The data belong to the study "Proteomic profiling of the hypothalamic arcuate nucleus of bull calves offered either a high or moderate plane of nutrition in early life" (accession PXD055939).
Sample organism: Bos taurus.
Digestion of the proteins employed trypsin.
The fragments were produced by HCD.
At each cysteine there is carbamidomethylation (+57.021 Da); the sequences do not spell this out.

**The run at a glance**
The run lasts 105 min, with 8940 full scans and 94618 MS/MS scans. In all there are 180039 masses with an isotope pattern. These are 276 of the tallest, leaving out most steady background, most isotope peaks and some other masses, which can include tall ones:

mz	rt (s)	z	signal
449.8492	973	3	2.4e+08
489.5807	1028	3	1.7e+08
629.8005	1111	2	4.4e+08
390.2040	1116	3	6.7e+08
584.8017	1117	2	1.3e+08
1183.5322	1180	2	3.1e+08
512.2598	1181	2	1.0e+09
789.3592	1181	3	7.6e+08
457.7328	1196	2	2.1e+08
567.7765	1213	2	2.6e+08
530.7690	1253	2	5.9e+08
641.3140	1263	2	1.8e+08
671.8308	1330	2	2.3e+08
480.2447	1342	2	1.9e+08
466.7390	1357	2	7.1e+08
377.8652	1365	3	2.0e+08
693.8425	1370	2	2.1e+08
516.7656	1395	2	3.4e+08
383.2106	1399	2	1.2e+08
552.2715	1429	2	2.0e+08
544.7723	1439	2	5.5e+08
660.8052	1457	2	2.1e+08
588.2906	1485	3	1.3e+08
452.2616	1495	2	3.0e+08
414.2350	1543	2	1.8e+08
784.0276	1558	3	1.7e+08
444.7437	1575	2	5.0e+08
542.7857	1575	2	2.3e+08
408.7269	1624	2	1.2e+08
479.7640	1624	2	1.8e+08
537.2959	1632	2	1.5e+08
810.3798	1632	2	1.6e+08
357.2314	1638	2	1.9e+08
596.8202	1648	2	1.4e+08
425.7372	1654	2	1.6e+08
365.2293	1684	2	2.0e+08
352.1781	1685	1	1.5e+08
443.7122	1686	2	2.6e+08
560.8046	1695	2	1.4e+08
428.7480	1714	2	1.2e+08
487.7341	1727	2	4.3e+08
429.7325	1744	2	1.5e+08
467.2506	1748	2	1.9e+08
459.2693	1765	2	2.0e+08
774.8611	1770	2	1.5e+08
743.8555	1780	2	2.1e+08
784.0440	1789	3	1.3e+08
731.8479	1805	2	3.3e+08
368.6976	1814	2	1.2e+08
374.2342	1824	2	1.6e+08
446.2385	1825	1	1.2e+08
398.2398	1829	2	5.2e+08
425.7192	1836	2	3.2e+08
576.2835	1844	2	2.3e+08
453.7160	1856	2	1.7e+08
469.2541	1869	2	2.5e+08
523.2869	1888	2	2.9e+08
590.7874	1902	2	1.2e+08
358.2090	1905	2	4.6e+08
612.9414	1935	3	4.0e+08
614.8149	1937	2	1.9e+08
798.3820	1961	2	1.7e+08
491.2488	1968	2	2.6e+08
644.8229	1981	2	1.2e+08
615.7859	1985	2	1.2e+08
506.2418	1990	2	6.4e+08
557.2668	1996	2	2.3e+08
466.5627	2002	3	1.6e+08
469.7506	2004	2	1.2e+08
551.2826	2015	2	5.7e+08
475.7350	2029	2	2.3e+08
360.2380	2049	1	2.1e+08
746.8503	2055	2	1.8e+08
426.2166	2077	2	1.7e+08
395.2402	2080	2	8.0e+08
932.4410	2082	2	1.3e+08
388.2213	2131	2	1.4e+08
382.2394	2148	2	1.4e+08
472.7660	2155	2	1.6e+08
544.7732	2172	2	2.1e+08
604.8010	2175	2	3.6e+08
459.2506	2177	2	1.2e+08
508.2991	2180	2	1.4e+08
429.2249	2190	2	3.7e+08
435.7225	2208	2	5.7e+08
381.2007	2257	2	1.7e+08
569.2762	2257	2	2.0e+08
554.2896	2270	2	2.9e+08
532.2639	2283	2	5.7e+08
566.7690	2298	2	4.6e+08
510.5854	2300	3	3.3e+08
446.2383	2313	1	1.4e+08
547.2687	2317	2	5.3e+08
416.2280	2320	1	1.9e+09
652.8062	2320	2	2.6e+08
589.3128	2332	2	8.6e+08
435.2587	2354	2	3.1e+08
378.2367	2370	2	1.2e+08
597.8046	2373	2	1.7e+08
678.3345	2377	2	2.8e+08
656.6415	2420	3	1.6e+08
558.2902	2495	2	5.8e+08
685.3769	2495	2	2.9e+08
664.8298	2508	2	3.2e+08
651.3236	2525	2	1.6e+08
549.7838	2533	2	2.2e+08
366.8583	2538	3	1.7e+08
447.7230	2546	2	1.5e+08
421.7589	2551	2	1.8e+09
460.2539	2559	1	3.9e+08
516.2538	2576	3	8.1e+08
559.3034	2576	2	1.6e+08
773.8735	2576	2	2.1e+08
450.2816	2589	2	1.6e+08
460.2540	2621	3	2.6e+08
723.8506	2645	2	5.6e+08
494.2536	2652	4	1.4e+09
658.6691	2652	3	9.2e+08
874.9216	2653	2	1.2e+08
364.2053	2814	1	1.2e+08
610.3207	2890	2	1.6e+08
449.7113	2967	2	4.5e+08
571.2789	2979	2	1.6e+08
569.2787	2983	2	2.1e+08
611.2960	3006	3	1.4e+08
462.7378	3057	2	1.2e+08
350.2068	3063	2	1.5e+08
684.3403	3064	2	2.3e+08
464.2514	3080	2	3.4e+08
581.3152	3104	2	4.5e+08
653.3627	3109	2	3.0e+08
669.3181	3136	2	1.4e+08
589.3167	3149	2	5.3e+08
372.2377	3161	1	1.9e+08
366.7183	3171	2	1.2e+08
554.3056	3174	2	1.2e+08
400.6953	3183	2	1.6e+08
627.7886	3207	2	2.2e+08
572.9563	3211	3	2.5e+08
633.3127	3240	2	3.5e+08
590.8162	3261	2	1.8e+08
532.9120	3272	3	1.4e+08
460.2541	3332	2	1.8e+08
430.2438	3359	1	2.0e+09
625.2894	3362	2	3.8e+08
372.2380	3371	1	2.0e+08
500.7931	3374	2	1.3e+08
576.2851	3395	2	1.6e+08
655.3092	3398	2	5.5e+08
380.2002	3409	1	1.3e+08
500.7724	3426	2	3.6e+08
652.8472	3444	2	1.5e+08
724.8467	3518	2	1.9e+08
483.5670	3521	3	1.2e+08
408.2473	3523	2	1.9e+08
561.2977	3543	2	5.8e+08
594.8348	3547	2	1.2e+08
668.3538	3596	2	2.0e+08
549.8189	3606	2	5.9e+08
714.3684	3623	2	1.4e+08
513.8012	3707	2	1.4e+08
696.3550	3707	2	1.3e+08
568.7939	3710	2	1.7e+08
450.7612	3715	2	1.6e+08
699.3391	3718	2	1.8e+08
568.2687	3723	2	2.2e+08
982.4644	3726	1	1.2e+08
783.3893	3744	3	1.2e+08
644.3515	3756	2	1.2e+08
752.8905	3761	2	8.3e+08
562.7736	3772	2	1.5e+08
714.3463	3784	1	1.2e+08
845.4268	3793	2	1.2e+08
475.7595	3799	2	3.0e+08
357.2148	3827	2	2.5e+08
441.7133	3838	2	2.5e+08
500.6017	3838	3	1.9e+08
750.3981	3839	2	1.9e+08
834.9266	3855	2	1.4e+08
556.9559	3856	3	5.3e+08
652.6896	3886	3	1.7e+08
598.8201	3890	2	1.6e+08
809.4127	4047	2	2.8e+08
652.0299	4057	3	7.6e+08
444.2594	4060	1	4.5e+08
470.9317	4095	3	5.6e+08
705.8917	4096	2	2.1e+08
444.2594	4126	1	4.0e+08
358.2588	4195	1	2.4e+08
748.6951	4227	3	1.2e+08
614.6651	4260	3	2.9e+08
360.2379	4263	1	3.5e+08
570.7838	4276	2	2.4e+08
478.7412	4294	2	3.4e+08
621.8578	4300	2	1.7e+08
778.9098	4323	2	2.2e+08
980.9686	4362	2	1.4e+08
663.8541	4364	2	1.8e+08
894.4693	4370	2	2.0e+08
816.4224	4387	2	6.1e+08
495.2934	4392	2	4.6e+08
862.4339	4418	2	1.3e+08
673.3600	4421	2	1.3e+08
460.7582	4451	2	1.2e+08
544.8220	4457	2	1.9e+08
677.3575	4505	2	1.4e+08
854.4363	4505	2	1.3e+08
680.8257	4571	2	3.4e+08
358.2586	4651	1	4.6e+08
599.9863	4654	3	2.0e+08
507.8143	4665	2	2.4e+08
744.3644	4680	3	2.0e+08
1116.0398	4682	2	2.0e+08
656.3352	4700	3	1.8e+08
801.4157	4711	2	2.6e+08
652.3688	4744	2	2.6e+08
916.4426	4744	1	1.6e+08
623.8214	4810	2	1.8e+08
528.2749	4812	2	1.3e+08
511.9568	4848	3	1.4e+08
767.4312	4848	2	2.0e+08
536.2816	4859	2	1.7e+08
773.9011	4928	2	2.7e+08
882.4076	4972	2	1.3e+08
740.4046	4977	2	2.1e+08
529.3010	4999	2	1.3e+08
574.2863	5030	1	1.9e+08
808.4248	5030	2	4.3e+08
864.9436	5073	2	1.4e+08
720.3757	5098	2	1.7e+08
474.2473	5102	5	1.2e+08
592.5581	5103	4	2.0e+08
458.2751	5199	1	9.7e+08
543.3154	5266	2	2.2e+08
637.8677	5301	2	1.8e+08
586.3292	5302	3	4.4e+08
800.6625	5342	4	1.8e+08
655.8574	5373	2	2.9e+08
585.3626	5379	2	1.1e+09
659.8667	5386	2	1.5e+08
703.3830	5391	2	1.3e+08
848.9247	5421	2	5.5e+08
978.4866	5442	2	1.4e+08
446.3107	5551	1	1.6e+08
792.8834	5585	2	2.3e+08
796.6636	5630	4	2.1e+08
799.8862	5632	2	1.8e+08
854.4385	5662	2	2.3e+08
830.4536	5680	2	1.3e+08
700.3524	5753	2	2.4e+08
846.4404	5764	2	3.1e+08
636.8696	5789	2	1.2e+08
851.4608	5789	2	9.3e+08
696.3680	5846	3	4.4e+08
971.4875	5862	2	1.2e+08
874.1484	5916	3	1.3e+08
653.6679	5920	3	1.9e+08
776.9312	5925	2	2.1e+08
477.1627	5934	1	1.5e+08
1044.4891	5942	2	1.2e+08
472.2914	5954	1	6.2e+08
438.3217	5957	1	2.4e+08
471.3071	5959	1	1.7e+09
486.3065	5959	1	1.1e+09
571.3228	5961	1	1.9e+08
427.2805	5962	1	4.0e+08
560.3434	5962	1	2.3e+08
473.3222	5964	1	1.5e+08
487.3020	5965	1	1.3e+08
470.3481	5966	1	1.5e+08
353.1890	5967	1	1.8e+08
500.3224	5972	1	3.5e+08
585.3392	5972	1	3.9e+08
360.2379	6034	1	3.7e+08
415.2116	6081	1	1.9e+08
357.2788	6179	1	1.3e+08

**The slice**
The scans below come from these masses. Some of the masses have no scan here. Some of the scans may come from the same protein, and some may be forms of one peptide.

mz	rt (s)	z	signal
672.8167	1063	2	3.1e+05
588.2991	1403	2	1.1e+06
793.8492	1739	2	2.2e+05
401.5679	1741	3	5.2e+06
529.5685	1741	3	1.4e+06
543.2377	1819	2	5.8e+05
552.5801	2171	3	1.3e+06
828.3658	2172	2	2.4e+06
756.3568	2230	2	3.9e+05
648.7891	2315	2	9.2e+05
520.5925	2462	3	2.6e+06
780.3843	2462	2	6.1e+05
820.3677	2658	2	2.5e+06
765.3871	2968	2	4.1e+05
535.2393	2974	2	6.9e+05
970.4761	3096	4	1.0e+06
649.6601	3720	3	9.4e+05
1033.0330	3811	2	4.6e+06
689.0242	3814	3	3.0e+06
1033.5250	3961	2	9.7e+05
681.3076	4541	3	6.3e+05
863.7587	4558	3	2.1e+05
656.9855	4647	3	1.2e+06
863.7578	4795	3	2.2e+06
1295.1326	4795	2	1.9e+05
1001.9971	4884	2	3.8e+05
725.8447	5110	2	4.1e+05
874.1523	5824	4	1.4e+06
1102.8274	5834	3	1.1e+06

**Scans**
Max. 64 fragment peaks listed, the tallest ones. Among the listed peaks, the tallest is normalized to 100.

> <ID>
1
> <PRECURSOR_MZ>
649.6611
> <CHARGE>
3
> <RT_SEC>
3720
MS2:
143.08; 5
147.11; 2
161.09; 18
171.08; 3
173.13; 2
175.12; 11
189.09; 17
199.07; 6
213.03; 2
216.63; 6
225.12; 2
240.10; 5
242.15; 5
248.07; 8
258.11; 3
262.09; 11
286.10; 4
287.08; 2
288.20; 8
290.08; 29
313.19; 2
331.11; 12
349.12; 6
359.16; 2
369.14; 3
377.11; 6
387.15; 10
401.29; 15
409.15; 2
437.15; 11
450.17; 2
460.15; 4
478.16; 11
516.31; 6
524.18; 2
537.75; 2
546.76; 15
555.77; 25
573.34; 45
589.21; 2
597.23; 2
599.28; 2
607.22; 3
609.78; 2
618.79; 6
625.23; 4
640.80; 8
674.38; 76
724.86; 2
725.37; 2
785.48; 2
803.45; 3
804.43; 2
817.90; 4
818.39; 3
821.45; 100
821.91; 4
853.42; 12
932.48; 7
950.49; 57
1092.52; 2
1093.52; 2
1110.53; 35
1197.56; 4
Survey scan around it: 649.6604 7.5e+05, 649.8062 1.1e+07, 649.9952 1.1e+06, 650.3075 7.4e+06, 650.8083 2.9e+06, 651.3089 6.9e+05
What each peak is: 147.11 -> y(1), 225.12 -> b(2)-17, 242.15 -> b(2), 313.19 -> b(3), 724.86 -> y(13)^2+, 725.37 -> y(13)^2+ M+1, 817.90 -> y(15)^2+, 853.42 -> y(16)^2+
Assignment: LQAADM(+15.99)APSREAEMVLAK
Reliability: 0.35
Also possible: LQAADMAPSREAEM(+15.99)VLAK (prob. 0.25); another sequence or form (prob. 0.40)
Protein: Microtubule-associated protein 4 (MAP4, P36225), if the peptide is right

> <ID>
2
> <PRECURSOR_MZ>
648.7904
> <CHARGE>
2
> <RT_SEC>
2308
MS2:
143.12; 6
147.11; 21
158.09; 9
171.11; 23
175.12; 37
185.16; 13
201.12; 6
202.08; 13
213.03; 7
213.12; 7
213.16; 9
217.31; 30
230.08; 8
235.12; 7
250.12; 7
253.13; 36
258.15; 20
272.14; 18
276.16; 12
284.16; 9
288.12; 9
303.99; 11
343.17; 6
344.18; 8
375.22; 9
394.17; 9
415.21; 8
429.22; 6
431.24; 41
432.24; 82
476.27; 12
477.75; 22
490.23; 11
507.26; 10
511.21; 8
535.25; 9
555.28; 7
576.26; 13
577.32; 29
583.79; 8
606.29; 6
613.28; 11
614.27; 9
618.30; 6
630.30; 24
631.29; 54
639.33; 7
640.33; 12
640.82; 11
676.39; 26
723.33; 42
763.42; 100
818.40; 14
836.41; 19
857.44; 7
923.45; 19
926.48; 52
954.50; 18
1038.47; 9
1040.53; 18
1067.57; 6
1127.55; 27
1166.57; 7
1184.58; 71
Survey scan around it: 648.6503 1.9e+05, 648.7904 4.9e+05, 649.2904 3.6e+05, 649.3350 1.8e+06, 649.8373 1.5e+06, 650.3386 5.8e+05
What each peak is: 147.11 -> y(1), 201.12 -> y(2)-17, 576.26 -> y(5), 723.33 -> y(6), 818.40 -> y(7)-18, 836.41 -> y(7), 923.45 -> y(8), 1038.47 -> y(9)
Assignment: GSNDSIFDNEAK
Reliability: 0.85
Also possible: another sequence or form (prob. 0.15)
Protein: Cytoplasmic phosphatidylinositol transfer protein 1 (PITPNC1, A0AAA9SJD4)

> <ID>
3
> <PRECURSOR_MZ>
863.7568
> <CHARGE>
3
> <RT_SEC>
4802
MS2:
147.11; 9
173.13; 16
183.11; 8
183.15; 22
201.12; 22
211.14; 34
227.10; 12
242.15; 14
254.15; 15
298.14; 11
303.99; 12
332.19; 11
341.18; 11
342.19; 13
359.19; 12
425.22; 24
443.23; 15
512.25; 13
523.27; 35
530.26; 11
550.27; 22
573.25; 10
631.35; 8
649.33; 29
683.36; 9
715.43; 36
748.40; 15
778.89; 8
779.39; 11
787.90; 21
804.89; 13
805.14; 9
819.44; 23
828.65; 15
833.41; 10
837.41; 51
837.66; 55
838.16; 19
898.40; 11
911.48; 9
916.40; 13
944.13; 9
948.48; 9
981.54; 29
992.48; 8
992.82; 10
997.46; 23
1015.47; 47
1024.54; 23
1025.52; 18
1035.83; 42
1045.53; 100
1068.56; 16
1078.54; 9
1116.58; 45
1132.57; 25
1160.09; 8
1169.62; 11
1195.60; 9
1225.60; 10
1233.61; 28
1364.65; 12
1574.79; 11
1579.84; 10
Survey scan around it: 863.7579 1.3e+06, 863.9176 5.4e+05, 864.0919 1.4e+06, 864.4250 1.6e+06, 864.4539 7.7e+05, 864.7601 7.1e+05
What each peak is: 147.11 -> y(1), 173.13 -> a(2), 183.11 -> b(2)-18, 183.15 -> internal-PL-28, 201.12 -> b(2), 211.14 -> internal-PL, 227.10 -> internal-PE, 242.15 -> internal-LQ, 298.14 -> internal-PEA, 332.19 -> y(3), 342.19 -> internal-PLM, 443.23 -> internal-PLMT, 523.27 -> y(10)^2+, 530.26 -> internal-PLMTS, 550.27 -> y(5), 573.25 -> b(5), 649.33 -> y(6), 748.40 -> y(7), 778.89 -> y(15)-18^2+, 779.39 -> y(15)-17^2+, 787.90 -> y(15)^2+, 819.44 -> y(8), 898.40 -> b(9)-18, 916.40 -> b(9), 948.48 -> y(9), 981.54 -> y(10)-64, 997.46 -> b(10)-18, 1015.47 -> b(10), 1045.53 -> y(10), 1132.57 -> y(11), 1169.62 -> y(12)-64, 1225.60 -> b(12), 1233.61 -> y(12), 1364.65 -> y(13), 1574.79 -> y(15)
Assignment: SLQDEGQSAVPLMTSPEAVVAM(+15.99)GQK
Reliability: 0.99
Also possible: none in contention
Protein: Microtubule-associated protein 4 (MAP4, P36225)

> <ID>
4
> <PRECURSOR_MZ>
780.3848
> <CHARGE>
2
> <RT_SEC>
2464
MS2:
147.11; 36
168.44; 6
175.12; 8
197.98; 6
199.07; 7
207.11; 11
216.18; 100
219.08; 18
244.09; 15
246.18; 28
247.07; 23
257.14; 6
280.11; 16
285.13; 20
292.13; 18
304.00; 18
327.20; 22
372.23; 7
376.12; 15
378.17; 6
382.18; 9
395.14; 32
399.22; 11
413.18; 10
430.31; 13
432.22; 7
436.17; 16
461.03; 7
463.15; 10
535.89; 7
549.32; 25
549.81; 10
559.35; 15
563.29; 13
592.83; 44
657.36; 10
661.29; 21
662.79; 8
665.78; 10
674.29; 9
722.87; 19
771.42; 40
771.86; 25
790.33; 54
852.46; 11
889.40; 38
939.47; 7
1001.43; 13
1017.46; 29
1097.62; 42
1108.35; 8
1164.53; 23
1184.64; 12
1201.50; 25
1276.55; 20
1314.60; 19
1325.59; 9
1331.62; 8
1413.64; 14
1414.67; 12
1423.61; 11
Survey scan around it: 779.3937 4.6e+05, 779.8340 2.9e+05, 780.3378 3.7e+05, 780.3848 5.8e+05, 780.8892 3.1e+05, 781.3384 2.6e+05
What each peak is: 147.11 -> y(1), 219.08 -> a(2), 246.18 -> y(2), 247.07 -> b(2), 327.20 -> internal-PTK, 376.12 -> b(3), 430.31 -> y(4), 463.15 -> b(4), 549.32 -> y(10)^2+, 559.35 -> y(5), 592.83 -> y(11)^2+, 657.36 -> y(12)^2+, 722.87 -> y(13)^2+, 771.42 -> y(7), 771.86 -> prec-17^2+, 1001.43 -> b(9), 1097.62 -> y(10), 1184.64 -> y(11), 1201.50 -> b(11), 1314.60 -> b(12), 1413.64 -> b(13)
Assignment: DMESPTKPDEALVK
Reliability: 0.99
Also possible: none in contention
Protein: Microtubule-associated protein 4 (MAP4, P36225)

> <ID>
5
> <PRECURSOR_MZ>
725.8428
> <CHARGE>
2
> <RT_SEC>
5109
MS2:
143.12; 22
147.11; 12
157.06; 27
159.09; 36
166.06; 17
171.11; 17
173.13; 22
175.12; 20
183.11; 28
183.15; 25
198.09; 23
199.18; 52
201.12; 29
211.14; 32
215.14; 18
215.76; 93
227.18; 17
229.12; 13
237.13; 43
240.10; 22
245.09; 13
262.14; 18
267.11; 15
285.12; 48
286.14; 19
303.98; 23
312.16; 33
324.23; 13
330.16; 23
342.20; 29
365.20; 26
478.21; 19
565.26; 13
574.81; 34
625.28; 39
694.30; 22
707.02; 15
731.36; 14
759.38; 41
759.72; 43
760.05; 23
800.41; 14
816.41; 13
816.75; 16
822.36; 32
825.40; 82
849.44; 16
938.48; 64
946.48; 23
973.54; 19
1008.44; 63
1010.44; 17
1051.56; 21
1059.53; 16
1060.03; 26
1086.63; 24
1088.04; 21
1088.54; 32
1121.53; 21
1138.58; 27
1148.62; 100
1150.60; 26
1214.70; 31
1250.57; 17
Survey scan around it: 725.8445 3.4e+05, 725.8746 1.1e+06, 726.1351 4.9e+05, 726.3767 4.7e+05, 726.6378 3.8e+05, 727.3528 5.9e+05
What each peak is: 159.09 -> imm. W, 173.13 -> a(2), 175.12 -> y(1), 183.11 -> b(2)-18, 201.12 -> b(2), 312.16 -> b(3)-18, 330.16 -> b(3), 565.26 -> y(4), 694.30 -> y(5), 822.36 -> y(6), 1008.44 -> y(7), 1121.53 -> y(8), 1250.57 -> y(9)
Assignment: VTEIWQEMMQR
Reliability: 0.99
Also possible: none in contention
Protein: Superoxide dismutase [Cu-Zn] (SOD3, A0AAA9TFG3)
Probably mixed in: GASSPLITVFTDDK (2+), giving 147.11 -> y(1), 262.14 -> y(2), 478.21 -> y(4), 625.28 -> y(5), 825.40 -> y(7), 938.48 -> y(8), 973.54 -> b(10), 1148.62 -> y(10)

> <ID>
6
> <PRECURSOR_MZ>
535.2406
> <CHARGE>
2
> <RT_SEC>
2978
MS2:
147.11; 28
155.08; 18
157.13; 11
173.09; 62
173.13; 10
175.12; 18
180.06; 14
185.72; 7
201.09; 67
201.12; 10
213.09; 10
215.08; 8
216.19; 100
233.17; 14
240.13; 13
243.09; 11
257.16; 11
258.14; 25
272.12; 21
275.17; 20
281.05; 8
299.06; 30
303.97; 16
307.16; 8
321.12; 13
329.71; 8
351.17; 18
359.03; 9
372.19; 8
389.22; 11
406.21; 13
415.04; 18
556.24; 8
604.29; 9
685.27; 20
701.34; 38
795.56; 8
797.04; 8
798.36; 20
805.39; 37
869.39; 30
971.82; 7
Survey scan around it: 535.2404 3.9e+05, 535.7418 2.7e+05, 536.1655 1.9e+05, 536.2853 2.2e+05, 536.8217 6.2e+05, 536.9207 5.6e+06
What each peak is: 147.11 -> y(1), 173.09 -> a(2), 201.09 -> b(2), 272.12 -> b(3), 685.27 -> y(5), 798.36 -> y(6), 805.39 -> y(7)-64, 869.39 -> y(7)
Assignment: AEALEM(+15.99)MMK
Reliability: 0.40
Also possible: AEALEMM(+15.99)MK (prob. 0.30); AEALEMMM(+15.99)K (prob. 0.25)
Protein: Microtubule-associated protein 4 (MAP4, P36225)

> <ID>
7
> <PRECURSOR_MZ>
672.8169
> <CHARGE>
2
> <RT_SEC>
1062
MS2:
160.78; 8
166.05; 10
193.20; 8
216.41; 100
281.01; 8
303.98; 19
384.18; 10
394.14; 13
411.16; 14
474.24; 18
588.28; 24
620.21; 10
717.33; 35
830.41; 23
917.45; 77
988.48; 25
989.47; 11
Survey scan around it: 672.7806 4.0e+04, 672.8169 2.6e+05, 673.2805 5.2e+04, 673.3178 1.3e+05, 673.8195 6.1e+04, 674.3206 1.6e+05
What each peak is: 411.16 -> b(5)-17, 474.24 -> y(5), 588.28 -> y(6), 717.33 -> y(7), 830.41 -> y(8), 917.45 -> y(9), 988.48 -> y(10)
Assignment: GGNQASLENGNAGR
Reliability: 0.90
Also possible: none in contention
Protein: Superoxide dismutase [Cu-Zn] (SOD3, A0AAA9TFG3)

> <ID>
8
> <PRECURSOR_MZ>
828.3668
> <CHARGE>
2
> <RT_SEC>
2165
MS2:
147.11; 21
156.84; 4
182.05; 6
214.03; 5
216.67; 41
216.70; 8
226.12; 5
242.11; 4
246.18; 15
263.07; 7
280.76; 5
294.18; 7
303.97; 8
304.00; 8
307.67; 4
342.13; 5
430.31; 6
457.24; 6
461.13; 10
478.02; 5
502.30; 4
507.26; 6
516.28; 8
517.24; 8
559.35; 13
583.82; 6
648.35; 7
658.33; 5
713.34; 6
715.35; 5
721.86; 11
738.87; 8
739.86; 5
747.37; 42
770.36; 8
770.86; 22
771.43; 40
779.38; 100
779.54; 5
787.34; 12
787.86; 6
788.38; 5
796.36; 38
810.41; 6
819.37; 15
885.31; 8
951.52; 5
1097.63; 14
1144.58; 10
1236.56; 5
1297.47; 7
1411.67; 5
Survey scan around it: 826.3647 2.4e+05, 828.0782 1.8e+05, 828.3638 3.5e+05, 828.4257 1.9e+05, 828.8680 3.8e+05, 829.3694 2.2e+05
Relative to scan 4, this peptide measures about 95.96 Da heavier. Shared peaks include scan 4's y(1), y(2), y(4), y(5), y(7) and y(10). Shifted by that mass, divided by the ion's charge: that scan's b(11) to 1297.47, y(13)^2+ to 770.86.
What each peak is: 147.11 -> y(1), 246.18 -> y(2), 263.07 -> b(2), 430.31 -> y(4), 461.13 -> b(4)-98, 559.35 -> y(5), 583.82 -> y(11)-98^2+, 648.35 -> y(12)-98^2+, 721.86 -> y(13)-98^2+, 770.86 -> y(13)^2+, 771.43 -> y(7), 779.38 -> prec-98^2+, 787.34 -> b(7)-98, 819.37 -> prec-18^2+, 885.31 -> b(7), 1097.63 -> y(10), 1297.47 -> b(11), 1411.67 -> b(13)-98
Assignment: DM(+15.99)ES(+79.97)PTKPDEALVK
Reliability: 0.98
Also possible: none in contention
Protein: Microtubule-associated protein 4 (MAP4, P36225)

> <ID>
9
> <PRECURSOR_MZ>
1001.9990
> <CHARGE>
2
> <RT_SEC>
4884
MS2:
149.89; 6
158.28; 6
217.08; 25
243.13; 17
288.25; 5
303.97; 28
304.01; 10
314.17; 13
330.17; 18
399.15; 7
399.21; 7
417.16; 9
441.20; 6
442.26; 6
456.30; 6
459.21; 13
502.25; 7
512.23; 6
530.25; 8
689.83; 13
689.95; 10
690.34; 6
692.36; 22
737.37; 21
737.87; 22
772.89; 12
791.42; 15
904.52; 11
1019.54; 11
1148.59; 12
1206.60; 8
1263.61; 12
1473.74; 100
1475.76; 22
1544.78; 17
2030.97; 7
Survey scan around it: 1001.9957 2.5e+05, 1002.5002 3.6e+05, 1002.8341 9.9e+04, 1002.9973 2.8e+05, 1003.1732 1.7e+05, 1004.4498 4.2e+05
What each peak is: 217.08 -> b(2), 243.13 -> internal-EI, 314.17 -> internal-IEA, 330.17 -> b(3), 441.20 -> b(4)-18, 459.21 -> b(4), 502.25 -> a(5), 512.23 -> b(5)-18, 530.25 -> b(5), 692.36 -> y(6), 737.37 -> y(13)^2+, 737.87 -> y(13)^2+ M+1, 772.89 -> y(14)^2+, 791.42 -> y(7), 904.52 -> y(8), 1019.54 -> y(9), 1148.59 -> y(10), 1263.61 -> y(11), 1473.74 -> y(13), 1544.78 -> y(14)
Assignment: SEIEAPLDEDIVSSTEIR
Reliability: 0.99
Also possible: none in contention
Protein: Microtubule-associated protein 4 (MAP4, P36225)

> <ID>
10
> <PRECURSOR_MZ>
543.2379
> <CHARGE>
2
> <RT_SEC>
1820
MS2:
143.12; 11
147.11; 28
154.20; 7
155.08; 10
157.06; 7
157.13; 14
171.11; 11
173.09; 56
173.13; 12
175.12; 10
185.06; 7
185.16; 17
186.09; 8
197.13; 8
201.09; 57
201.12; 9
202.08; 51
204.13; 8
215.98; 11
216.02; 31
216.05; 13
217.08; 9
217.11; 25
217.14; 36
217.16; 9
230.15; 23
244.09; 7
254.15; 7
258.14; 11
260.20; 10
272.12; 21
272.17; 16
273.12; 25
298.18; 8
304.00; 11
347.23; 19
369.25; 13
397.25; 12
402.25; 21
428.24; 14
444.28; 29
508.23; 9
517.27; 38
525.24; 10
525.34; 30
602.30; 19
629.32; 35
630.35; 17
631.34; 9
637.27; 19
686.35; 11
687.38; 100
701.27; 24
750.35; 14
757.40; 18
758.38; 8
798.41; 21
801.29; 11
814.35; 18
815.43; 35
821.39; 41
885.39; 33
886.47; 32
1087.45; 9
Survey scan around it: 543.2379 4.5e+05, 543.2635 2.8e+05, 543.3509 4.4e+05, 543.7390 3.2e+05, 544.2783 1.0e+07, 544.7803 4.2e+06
What each peak is: 147.11 -> y(1), 173.09 -> a(2), 201.09 -> b(2), 230.15 -> y(2)-64, 272.12 -> b(3), 508.23 -> y(4)-64, 637.27 -> y(5)-64, 701.27 -> y(5), 750.35 -> y(6)-64, 814.35 -> y(6), 821.39 -> y(7)-64, 885.39 -> y(7)
Assignment: AEALEM(+15.99)MM(+15.99)K
Reliability: 0.35
Also possible: AEALEM(+15.99)M(+15.99)MK (prob. 0.35); AEALEMM(+15.99)M(+15.99)K (prob. 0.30)
Protein: Microtubule-associated protein 4 (MAP4, P36225)

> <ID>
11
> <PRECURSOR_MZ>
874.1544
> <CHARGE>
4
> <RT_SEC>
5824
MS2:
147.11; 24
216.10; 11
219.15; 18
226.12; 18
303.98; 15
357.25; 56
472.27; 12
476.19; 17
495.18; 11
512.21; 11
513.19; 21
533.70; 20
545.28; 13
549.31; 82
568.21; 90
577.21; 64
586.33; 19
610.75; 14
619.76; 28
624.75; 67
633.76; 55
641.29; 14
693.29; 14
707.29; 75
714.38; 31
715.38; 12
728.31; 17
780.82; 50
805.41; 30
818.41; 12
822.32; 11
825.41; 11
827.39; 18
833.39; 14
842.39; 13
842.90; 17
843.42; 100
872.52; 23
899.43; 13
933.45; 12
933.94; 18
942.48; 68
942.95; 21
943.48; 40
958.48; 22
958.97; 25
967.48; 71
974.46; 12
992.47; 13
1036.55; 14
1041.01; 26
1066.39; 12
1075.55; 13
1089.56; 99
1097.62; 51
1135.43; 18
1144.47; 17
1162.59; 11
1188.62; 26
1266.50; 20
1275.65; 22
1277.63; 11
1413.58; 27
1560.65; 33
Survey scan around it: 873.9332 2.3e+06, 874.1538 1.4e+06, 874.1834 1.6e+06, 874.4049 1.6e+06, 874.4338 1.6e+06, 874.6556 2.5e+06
What each peak is: 147.11 -> y(1), 216.10 -> internal-TN, 357.25 -> y(3), 472.27 -> y(4), 476.19 -> b(8)^2+, 533.70 -> b(9)^2+, 545.28 -> y(9)^2+, 568.21 -> b(10)-18^2+, 577.21 -> b(10)^2+, 586.33 -> y(5), 624.75 -> b(11)-18^2+, 633.76 -> b(11)^2+, 707.29 -> b(12)^2+, 714.38 -> y(6), 780.82 -> b(13)^2+, 822.32 -> b(7), 825.41 -> y(7)-18, 843.42 -> y(7), 942.48 -> y(8), 958.48 -> y(18)-18^2+, 958.97 -> y(18)-17^2+, 967.48 -> y(18)^2+, 1041.01 -> y(19)^2+, 1066.39 -> b(9), 1089.56 -> y(9), 1144.47 -> b(21)-18^2+, 1162.59 -> y(21)-17^2+, 1188.62 -> y(10), 1266.50 -> b(11), 1275.65 -> y(11), 1413.58 -> b(12), 1560.65 -> b(13)
Assignment: M(+15.99)HHDDGLEDSLFFPSGTTNTSVFVEQNDPLK
Reliability: 0.99
Also possible: none in contention
Protein: Microtubule-associated protein 4 (MAP4, P36225)

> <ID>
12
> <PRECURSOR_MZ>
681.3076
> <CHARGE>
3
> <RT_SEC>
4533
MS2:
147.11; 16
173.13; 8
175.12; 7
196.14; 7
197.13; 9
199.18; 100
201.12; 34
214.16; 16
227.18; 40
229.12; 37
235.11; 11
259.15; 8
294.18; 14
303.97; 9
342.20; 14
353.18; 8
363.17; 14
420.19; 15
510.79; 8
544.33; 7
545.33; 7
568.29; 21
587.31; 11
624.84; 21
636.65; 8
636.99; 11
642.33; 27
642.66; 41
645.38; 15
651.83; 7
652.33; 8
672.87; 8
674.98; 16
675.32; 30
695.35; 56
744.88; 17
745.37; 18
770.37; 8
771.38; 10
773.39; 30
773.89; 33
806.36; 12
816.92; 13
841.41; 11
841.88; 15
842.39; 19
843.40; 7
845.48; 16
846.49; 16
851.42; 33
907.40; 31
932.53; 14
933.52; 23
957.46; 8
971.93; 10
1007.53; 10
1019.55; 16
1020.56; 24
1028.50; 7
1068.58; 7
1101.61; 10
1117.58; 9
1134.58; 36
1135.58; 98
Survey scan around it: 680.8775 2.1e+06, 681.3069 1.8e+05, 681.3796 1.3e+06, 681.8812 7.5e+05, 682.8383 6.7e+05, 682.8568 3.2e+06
What each peak is: 147.11 -> y(1), 201.12 -> a(2), 229.12 -> b(2), 806.36 -> y(14)^2+, 841.88 -> y(15)^2+, 842.39 -> y(15)^2+ M+1, 907.40 -> y(16)^2+, 971.93 -> y(17)^2+
Assignment: VEMASGEERAEALEMMMK
Reliability: 0.90
Also possible: none in contention
Protein: Microtubule-associated protein 4 (MAP4, P36225)
Probably mixed in: LLDSSTVTHLFK (2+), giving 227.18 -> b(2), 294.18 -> y(2), 342.20 -> b(3), 544.33 -> y(4), 645.38 -> y(5), 845.48 -> y(7), 1019.55 -> y(9), 1134.58 -> y(10)

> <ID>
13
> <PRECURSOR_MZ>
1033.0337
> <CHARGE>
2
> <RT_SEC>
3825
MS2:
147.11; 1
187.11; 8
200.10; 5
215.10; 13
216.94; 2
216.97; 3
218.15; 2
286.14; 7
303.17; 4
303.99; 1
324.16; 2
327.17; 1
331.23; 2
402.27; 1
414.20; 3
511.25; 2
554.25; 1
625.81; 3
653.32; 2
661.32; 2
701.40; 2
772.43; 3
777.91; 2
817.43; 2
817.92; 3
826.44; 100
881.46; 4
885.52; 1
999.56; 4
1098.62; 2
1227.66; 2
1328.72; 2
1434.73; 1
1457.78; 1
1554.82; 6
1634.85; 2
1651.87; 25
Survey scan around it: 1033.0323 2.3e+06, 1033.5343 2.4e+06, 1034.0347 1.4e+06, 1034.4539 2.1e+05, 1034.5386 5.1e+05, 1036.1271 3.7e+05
What each peak is: 147.11 -> y(1), 187.11 -> a(2), 200.10 -> internal-AQ, 215.10 -> b(2), 218.15 -> y(2), 286.14 -> b(3), 324.16 -> internal-PPE, 331.23 -> y(3), 402.27 -> y(4), 414.20 -> b(4), 511.25 -> b(5), 554.25 -> internal-PPETE, 653.32 -> internal-PPETEV, 701.40 -> y(7), 772.43 -> y(8), 777.91 -> y(15)^2+, 817.43 -> y(16)-18^2+, 817.92 -> y(16)-17^2+, 826.44 -> y(16)^2+, 881.46 -> y(17)-18^2+, 885.52 -> y(9), 999.56 -> y(10), 1098.62 -> y(11), 1227.66 -> y(12), 1328.72 -> y(13), 1457.78 -> y(14), 1554.82 -> y(15), 1634.85 -> y(16)-17, 1651.87 -> y(16)
Assignment: DVAQPPETEVNLANNAALAK
Reliability: 0.99
Also possible: none in contention
Protein: Microtubule-associated protein 4 (MAP4, P36225)

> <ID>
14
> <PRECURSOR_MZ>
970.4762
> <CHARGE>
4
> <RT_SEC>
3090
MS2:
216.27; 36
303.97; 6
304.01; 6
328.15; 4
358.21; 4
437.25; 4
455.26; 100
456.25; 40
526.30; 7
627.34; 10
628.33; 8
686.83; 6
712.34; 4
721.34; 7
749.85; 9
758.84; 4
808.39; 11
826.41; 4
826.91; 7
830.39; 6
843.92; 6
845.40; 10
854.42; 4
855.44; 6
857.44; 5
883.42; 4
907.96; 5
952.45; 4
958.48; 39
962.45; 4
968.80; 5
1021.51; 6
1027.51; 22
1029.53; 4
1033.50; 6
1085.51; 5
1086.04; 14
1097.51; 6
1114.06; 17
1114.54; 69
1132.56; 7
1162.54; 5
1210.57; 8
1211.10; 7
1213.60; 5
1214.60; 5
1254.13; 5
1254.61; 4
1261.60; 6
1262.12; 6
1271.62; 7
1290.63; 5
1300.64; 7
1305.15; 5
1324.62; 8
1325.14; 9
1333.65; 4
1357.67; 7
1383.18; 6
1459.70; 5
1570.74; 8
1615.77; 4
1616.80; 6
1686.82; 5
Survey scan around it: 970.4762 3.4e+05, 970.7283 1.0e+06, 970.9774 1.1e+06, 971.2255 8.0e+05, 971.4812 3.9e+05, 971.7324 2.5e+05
What each peak is: 358.21 -> y(3), 437.25 -> y(4)-18, 455.26 -> y(4), 526.30 -> y(5), 627.34 -> y(6), 686.83 -> b(13)^2+, 721.34 -> b(14)-18^2+, 749.85 -> b(15)-18^2+, 808.39 -> b(16)^2+, 826.91 -> y(17)^2+, 843.92 -> b(17)^2+, 845.40 -> b(8), 855.44 -> y(8), 907.96 -> b(18)^2+, 958.48 -> b(9), 1027.51 -> y(10), 1085.51 -> b(21)^2+, 1097.51 -> y(11)-17, 1114.06 -> b(22)^2+, 1114.54 -> y(11), 1132.56 -> y(23)^2+, 1162.54 -> b(23)^2+, 1211.10 -> b(24)^2+, 1213.60 -> y(12), 1214.60 -> y(12) M+1, 1254.13 -> y(26)^2+, 1254.61 -> b(12)-17, 1261.60 -> b(25)^2+, 1271.62 -> b(12), 1300.64 -> y(13), 1324.62 -> b(27)-18^2+, 1325.14 -> b(27)-17^2+, 1333.65 -> b(27)^2+, 1357.67 -> y(14), 1383.18 -> b(28)^2+, 1459.70 -> b(14), 1615.77 -> b(16), 1616.80 -> y(33)-18^2+, 1686.82 -> b(17)
Assignment: KPSSQTSELPSETSGVAKPEEGPPTGSVSGN(+0.98)DITAPPNK
Reliability: 0.90
Also possible: none in contention
Protein: Microtubule-associated protein 4 (MAP4, P36225)

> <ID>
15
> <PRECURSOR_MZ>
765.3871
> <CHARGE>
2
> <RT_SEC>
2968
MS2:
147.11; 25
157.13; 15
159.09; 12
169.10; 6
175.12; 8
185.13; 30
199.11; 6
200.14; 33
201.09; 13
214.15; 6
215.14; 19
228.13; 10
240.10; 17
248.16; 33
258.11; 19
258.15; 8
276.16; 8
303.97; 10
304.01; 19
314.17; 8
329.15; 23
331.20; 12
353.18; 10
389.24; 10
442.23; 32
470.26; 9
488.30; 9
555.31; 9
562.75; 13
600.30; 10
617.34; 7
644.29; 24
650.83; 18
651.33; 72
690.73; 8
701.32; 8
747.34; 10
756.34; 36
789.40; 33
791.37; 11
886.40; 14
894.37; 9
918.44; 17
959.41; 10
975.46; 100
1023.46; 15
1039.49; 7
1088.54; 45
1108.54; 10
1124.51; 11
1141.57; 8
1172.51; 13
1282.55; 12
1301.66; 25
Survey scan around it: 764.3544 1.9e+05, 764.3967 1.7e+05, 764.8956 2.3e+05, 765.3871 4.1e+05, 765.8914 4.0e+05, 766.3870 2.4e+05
What each peak is: 147.11 -> y(1), 157.13 -> a(2), 185.13 -> b(2), 258.15 -> y(2)-18, 276.16 -> y(2), 314.17 -> b(3), 329.15 -> internal-AEQ, 389.24 -> y(3), 442.23 -> b(4), 555.31 -> b(5), 600.30 -> y(11)-17^2+, 617.34 -> y(5), 789.40 -> y(7), 918.44 -> y(8), 975.46 -> y(9), 1088.54 -> y(10), 1124.51 -> b(11)-17
Assignment: IAEQLGEGDEVIEK
Reliability: 0.99
Also possible: none in contention
Protein: Phosphomannomutase (PMM1, A0AAA9RZ33)

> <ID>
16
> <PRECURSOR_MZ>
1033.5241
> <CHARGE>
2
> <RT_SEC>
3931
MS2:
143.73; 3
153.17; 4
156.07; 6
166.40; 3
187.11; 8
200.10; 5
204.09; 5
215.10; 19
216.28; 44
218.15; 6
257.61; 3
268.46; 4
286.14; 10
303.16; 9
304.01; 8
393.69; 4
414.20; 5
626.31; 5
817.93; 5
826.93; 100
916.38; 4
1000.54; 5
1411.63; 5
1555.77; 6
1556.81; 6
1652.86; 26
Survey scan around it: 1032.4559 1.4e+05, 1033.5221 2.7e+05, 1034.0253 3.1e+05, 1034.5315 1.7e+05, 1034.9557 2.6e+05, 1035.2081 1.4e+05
What each peak is: 187.11 -> a(2), 200.10 -> internal-AQ, 215.10 -> b(2), 218.15 -> y(2), 286.14 -> b(3), 414.20 -> b(4), 817.93 -> y(16)-18^2+, 826.93 -> y(16)^2+, 1000.54 -> y(10), 1652.86 -> y(16)
Assignment: DVAQPPETEVNLANN(+0.98)AALAK
Reliability: 0.30
Also possible: DVAQPPETEVNLAN(+0.98)NAALAK (prob. 0.30); DVAQPPETEVN(+0.98)LANNAALAK (prob. 0.25); another sequence or form (prob. 0.15)
Protein: Microtubule-associated protein 4 (MAP4, P36225)

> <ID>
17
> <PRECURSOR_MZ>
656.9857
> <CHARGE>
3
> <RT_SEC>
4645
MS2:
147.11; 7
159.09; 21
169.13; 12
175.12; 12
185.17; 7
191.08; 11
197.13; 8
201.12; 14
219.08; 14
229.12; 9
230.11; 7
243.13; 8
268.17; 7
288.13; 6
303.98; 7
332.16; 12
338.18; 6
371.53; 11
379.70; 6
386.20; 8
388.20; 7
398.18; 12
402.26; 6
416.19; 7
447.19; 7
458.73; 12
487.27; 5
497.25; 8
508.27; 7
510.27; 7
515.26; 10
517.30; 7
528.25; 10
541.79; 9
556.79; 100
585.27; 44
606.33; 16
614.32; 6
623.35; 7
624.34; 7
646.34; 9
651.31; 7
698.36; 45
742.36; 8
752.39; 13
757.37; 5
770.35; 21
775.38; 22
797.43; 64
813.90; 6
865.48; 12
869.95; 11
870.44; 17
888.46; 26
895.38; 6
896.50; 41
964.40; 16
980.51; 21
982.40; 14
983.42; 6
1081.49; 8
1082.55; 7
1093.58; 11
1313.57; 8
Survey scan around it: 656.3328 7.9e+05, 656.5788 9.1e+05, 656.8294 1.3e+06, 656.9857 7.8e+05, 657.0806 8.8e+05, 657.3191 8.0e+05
What each peak is: 147.11 -> y(1), 338.18 -> b(3), 386.20 -> y(3)-18, 388.20 -> y(6)^2+, 517.30 -> y(4), 646.34 -> y(5), 651.31 -> b(6), 757.37 -> y(6)-18, 775.38 -> y(6), 888.46 -> y(7), 895.38 -> b(8), 964.40 -> b(9)-18, 982.40 -> b(9), 1081.49 -> b(10)
Assignment: HSLPTDEDSVLEELEQK
Reliability: 0.99
Also possible: none in contention
Protein: Microtubule-associated protein 4 (MAP4, P36225)
Probably mixed in: M(+15.99)ALDIEIATYR (2+), giving 175.12 -> y(1), 219.08 -> b(2), 332.16 -> b(3), 447.19 -> b(4), 510.27 -> y(4), 623.35 -> y(5), 752.39 -> y(6), 865.48 -> y(7), 980.51 -> y(8), 1093.58 -> y(9)

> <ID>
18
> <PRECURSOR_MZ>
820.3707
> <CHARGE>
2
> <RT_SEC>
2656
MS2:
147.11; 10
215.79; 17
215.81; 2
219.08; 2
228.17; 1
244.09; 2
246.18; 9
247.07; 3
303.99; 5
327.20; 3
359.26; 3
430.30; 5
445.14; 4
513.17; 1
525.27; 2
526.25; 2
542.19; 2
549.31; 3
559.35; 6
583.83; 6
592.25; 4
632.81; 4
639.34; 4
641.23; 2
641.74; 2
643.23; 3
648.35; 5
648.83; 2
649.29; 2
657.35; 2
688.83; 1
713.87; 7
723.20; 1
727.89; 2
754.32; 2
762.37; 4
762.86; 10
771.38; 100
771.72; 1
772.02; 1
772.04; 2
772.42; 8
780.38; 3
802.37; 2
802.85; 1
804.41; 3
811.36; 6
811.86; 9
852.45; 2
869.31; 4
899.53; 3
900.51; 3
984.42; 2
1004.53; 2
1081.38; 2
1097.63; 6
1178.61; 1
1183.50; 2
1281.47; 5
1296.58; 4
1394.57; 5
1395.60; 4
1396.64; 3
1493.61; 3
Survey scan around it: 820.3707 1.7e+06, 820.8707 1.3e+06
Relative to scan 8, this peptide measures about 15.99 Da lighter. Recurring here: that scan's y(1), y(2), y(4), y(5) and y(10). Shifted by that mass, divided by the ion's charge: scan 8's b(2) to 247.07, b(7) to 869.31, b(11) to 1281.47, y(13)^2+ to 762.86.
What each peak is: 147.11 -> y(1), 219.08 -> a(2), 228.17 -> y(2)-18, 246.18 -> y(2), 247.07 -> b(2), 327.20 -> internal-PTK, 359.26 -> y(3), 430.30 -> y(4), 445.14 -> b(4)-98, 526.25 -> internal-PDEAL, 542.19 -> b(5)-98, 549.31 -> y(10)^2+, 559.35 -> y(5), 583.83 -> y(11)-98^2+, 592.25 -> b(11)-98^2+, 632.81 -> y(11)^2+, 641.23 -> b(11)^2+, 643.23 -> b(6)-98, 648.35 -> y(12)-98^2+, 657.35 -> y(6)-17, 688.83 -> y(12)-17^2+, 713.87 -> y(13)-98^2+, 723.20 -> b(6)-18, 762.86 -> y(13)^2+, 771.38 -> prec-98^2+, 811.36 -> prec-18^2+, 811.86 -> prec-17^2+, 869.31 -> b(7), 899.53 -> y(8), 1081.38 -> b(9), 1097.63 -> y(10), 1183.50 -> b(11)-98, 1281.47 -> b(11), 1296.58 -> b(12)-98, 1394.57 -> b(12), 1493.61 -> b(13)
Assignment: DMES(+79.97)PTKPDEALVK
Reliability: 0.99
Also possible: none in contention
Protein: Microtubule-associated protein 4 (MAP4, P36225)

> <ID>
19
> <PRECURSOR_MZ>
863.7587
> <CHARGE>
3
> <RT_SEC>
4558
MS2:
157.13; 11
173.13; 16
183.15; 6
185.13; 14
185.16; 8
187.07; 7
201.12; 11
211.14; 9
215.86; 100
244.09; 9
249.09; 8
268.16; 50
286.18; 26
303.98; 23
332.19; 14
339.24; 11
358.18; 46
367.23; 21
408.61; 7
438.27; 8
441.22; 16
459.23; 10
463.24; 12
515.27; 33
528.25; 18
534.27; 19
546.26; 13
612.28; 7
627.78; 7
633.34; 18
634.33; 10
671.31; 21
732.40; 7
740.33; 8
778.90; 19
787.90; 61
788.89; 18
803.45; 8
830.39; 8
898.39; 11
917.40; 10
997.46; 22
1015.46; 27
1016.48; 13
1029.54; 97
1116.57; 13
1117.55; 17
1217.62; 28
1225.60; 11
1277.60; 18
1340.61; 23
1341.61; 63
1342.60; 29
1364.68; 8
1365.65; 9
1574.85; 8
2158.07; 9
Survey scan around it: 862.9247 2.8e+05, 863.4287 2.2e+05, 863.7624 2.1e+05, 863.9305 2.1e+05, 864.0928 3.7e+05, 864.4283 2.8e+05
The same precursor as scan 3, but 4 min earlier. A modification may sit on another residue here, which would move the fragments between the two sites. Recurring here: scan 3's b(2), b(10), b(12), y(3), y(13) and y(15)^2+.
What each peak is: 173.13 -> a(2), 201.12 -> b(2), 268.16 -> internal-AVP, 332.19 -> y(3), 358.18 -> internal-PLM(+15.99), 463.24 -> y(4), 515.27 -> y(10)^2+, 534.27 -> y(5), 546.26 -> internal-PLM(+15.99)TS, 633.34 -> y(6), 732.40 -> y(7), 740.33 -> b(7)-18, 778.90 -> y(15)-18^2+, 787.90 -> y(15)^2+, 803.45 -> y(8), 898.39 -> b(9)-18, 997.46 -> b(10)-18, 1015.46 -> b(10), 1029.54 -> y(10), 1116.57 -> y(11), 1217.62 -> y(12), 1225.60 -> b(12), 1364.68 -> y(13)
Assignment: SLQDEGQSAVPLM(+15.99)TSPEAVVAMGQK
Reliability: 0.99
Also possible: none in contention
Protein: Microtubule-associated protein 4 (MAP4, P36225)

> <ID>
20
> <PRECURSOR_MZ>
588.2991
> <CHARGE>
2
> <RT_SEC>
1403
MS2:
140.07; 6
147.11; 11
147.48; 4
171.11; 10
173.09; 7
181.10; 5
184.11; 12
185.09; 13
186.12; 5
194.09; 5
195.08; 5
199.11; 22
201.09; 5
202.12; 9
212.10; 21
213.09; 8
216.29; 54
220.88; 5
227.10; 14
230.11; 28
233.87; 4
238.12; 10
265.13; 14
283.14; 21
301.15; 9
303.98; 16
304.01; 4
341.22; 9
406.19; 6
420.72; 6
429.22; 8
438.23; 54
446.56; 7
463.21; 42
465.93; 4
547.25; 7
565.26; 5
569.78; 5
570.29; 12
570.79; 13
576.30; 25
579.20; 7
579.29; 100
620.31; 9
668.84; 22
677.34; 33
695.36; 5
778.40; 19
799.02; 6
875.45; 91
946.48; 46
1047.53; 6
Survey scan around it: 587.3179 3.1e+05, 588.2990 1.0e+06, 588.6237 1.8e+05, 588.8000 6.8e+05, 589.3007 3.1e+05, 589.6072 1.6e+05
What each peak is: 147.11 -> y(1), 171.11 -> internal-LG, 173.09 -> internal-TA, 181.10 -> internal-PT-18, 199.11 -> internal-PT, 202.12 -> a(2), 212.10 -> b(2)-18, 213.09 -> b(2)-17, 230.11 -> b(2), 283.14 -> b(3)-18, 301.15 -> b(3), 406.19 -> y(4), 429.22 -> y(9)-18^2+, 438.23 -> y(9)^2+, 463.21 -> y(5), 576.30 -> y(6), 579.29 -> prec-18^2+, 677.34 -> y(7), 778.40 -> y(8), 875.45 -> y(9), 946.48 -> y(10), 1047.53 -> y(11)
Assignment: QTAPTTLGGSN(+0.98)K
Reliability: 0.95
Also possible: none in contention
Protein: Microtubule-associated protein 4 (MAP4, P36225)

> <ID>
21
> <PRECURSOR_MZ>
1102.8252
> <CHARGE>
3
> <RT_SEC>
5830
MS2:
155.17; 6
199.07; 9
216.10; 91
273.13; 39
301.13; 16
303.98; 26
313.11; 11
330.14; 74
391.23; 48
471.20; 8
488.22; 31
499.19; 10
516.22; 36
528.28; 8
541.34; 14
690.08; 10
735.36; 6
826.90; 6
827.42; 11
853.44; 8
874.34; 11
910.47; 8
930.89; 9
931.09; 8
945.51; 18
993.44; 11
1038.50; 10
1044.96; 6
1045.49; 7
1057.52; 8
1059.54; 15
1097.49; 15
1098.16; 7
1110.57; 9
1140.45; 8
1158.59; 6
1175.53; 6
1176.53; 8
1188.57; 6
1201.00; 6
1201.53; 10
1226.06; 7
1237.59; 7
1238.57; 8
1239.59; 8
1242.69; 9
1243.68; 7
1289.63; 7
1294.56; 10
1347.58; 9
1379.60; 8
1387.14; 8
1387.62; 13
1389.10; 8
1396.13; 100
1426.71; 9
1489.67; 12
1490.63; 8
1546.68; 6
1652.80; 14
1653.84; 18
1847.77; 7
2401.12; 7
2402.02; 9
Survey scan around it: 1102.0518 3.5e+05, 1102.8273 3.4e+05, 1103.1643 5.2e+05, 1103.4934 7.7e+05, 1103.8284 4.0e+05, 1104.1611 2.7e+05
What each peak is: 199.07 -> b(2)-17, 216.10 -> b(2), 273.13 -> internal-NW-28, 301.13 -> internal-NW, 313.11 -> b(3)-17, 330.14 -> b(3), 391.23 -> y(3), 488.22 -> a(4), 499.19 -> b(4)-17, 516.22 -> b(4), 735.36 -> y(6), 826.90 -> y(14)^2+, 945.51 -> y(8), 1044.96 -> y(17)^2+, 1059.54 -> y(9), 1158.59 -> y(10), 1175.53 -> y(19)^2+, 1226.06 -> y(20)^2+, 1289.63 -> y(11), 1347.58 -> y(22)^2+, 1387.14 -> y(23)-18^2+, 1387.62 -> y(23)-17^2+, 1396.13 -> y(23)^2+, 1426.71 -> y(12), 1652.80 -> y(14)
Assignment: SQNWPENTNFCFEPEHMVNPIQTDPFK
Reliability: 0.99
Also possible: none in contention
Protein: Microtubule-associated protein 4 (MAP4, P36225)

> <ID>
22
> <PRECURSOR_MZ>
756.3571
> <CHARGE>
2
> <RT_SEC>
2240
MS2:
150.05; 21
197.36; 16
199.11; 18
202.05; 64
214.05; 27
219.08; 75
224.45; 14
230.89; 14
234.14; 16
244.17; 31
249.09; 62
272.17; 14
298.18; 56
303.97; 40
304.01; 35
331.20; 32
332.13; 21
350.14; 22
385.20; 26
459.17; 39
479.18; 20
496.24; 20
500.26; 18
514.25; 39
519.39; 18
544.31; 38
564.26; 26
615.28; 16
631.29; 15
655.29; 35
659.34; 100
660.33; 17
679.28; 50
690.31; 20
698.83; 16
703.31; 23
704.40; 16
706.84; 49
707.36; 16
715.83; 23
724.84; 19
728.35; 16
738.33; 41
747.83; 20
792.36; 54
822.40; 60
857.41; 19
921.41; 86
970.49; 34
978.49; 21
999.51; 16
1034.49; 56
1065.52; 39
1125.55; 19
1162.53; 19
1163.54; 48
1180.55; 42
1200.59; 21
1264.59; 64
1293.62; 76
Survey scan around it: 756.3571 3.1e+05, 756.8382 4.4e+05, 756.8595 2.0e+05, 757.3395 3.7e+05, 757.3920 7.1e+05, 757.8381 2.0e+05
What each peak is: 219.08 -> b(2), 331.20 -> y(3), 659.34 -> y(7), 690.31 -> b(7), 822.40 -> y(8), 978.49 -> y(10), 1065.52 -> y(11), 1162.53 -> y(12)-18, 1163.54 -> y(12)-17, 1180.55 -> y(12), 1293.62 -> y(13)
Assignment: AM(+15.99)LDSGVYPSGSPSK
Reliability: 0.99
Also possible: none in contention
Protein: SNARE-associated protein Snapin (SNAPIN, A4FUG0)
Probably mixed in: TM(+15.99)TELEIDM(+15.99)NQR (2+), giving 249.09 -> b(2), 350.14 -> b(3), 479.18 -> b(4), 564.26 -> y(4), 679.28 -> y(5), 792.36 -> y(6), 921.41 -> y(7), 1034.49 -> y(8), 1264.59 -> y(10)

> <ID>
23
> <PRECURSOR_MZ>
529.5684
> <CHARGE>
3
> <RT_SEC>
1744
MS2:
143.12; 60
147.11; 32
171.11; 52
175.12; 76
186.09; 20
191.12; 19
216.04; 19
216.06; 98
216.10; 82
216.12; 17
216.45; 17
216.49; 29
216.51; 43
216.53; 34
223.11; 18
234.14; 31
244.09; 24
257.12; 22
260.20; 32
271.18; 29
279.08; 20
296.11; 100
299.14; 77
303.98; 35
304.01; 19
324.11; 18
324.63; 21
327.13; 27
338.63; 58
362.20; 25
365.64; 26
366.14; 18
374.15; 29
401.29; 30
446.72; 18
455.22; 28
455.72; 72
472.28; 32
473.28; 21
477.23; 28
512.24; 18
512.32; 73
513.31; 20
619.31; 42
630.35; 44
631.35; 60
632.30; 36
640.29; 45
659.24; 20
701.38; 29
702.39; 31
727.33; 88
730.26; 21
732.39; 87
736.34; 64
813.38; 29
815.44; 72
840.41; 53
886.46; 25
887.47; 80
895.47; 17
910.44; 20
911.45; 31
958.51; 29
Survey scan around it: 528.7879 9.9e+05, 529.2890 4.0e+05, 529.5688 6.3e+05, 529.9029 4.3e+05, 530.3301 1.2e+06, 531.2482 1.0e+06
What each peak is: 147.11 -> y(1), 234.14 -> y(2), 296.11 -> a(2), 338.63 -> b(5)^2+, 362.20 -> y(3), 365.64 -> b(6)-17^2+, 374.15 -> b(6)^2+, 477.23 -> y(4), 632.30 -> y(11)^2+, 640.29 -> y(5), 727.33 -> y(6), 730.26 -> b(6)-17, 840.41 -> y(7), 911.45 -> y(8)
Assignment: CYTNHALSYDQSK
Reliability: 0.99
Also possible: none in contention
Protein: Nuclease EXOG, mitochondrial (EXOG, E1BAZ9)

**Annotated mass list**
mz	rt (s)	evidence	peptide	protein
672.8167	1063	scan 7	GGNQASLENGNAGR	SOD3
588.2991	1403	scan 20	QTAPTTLGGSN(+0.98)K	MAP4
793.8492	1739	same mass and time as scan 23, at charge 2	CYTNHALSYDQSK	EXOG
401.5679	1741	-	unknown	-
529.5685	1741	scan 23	CYTNHALSYDQSK	EXOG
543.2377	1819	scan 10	AEALEM(+15.99)MM(+15.99)K (site uncertain)	MAP4
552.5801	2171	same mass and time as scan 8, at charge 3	DM(+15.99)ES(+79.97)PTKPDEALVK	MAP4
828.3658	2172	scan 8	DM(+15.99)ES(+79.97)PTKPDEALVK	MAP4
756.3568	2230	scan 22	AM(+15.99)LDSGVYPSGSPSK	SNAPIN
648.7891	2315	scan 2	GSNDSIFDNEAK	PITPNC1
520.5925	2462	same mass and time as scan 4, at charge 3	DMESPTKPDEALVK	MAP4
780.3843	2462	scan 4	DMESPTKPDEALVK	MAP4
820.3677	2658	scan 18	DMES(+79.97)PTKPDEALVK	MAP4
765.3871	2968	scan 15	IAEQLGEGDEVIEK	PMM1
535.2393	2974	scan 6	AEALEM(+15.99)MMK (site uncertain)	MAP4
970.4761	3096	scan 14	KPSSQTSELPSETSGVAKPEEGPPTGSVSGN(+0.98)DITAPPNK	MAP4
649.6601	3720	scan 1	LQAADM(+15.99)APSREAEMVLAK (only a guess)	MAP4, if the peptide is right
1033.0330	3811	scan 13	DVAQPPETEVNLANNAALAK	MAP4
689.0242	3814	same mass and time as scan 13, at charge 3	DVAQPPETEVNLANNAALAK	MAP4
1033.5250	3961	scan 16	DVAQPPETEVNLANN(+0.98)AALAK (site uncertain)	MAP4
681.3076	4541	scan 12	VEMASGEERAEALEMMMK	MAP4
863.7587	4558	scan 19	SLQDEGQSAVPLM(+15.99)TSPEAVVAMGQK	MAP4
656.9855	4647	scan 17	HSLPTDEDSVLEELEQK	MAP4
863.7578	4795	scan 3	SLQDEGQSAVPLMTSPEAVVAM(+15.99)GQK	MAP4
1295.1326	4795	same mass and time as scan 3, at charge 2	SLQDEGQSAVPLMTSPEAVVAM(+15.99)GQK	MAP4
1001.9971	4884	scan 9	SEIEAPLDEDIVSSTEIR	MAP4
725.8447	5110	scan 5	VTEIWQEMMQR	SOD3
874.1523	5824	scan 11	M(+15.99)HHDDGLEDSLFFPSGTTNTSVFVEQNDPLK	MAP4
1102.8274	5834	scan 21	SQNWPENTNFCFEPEHMVNPIQTDPFK	MAP4

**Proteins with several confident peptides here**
- Scans 3, 4, 6, 8, 9, 10, 11, 12, 13, 14, 16, 17, 18, 19, 20 and 21: 11 peptides of Microtubule-associated protein 4 (MAP4, P36225). These scans cover residues 116-173, 227-244, 277-290, 388-405, 508-527, 558-638 and 674-685 of its 1072 residues. Scan 1 may belong here too.
- Scans 5 and 7: 2 peptides of Superoxide dismutase [Cu-Zn] (SOD3, A0AAA9TFG3). These scans cover residues 97-107 and 249-262 of its 299 residues.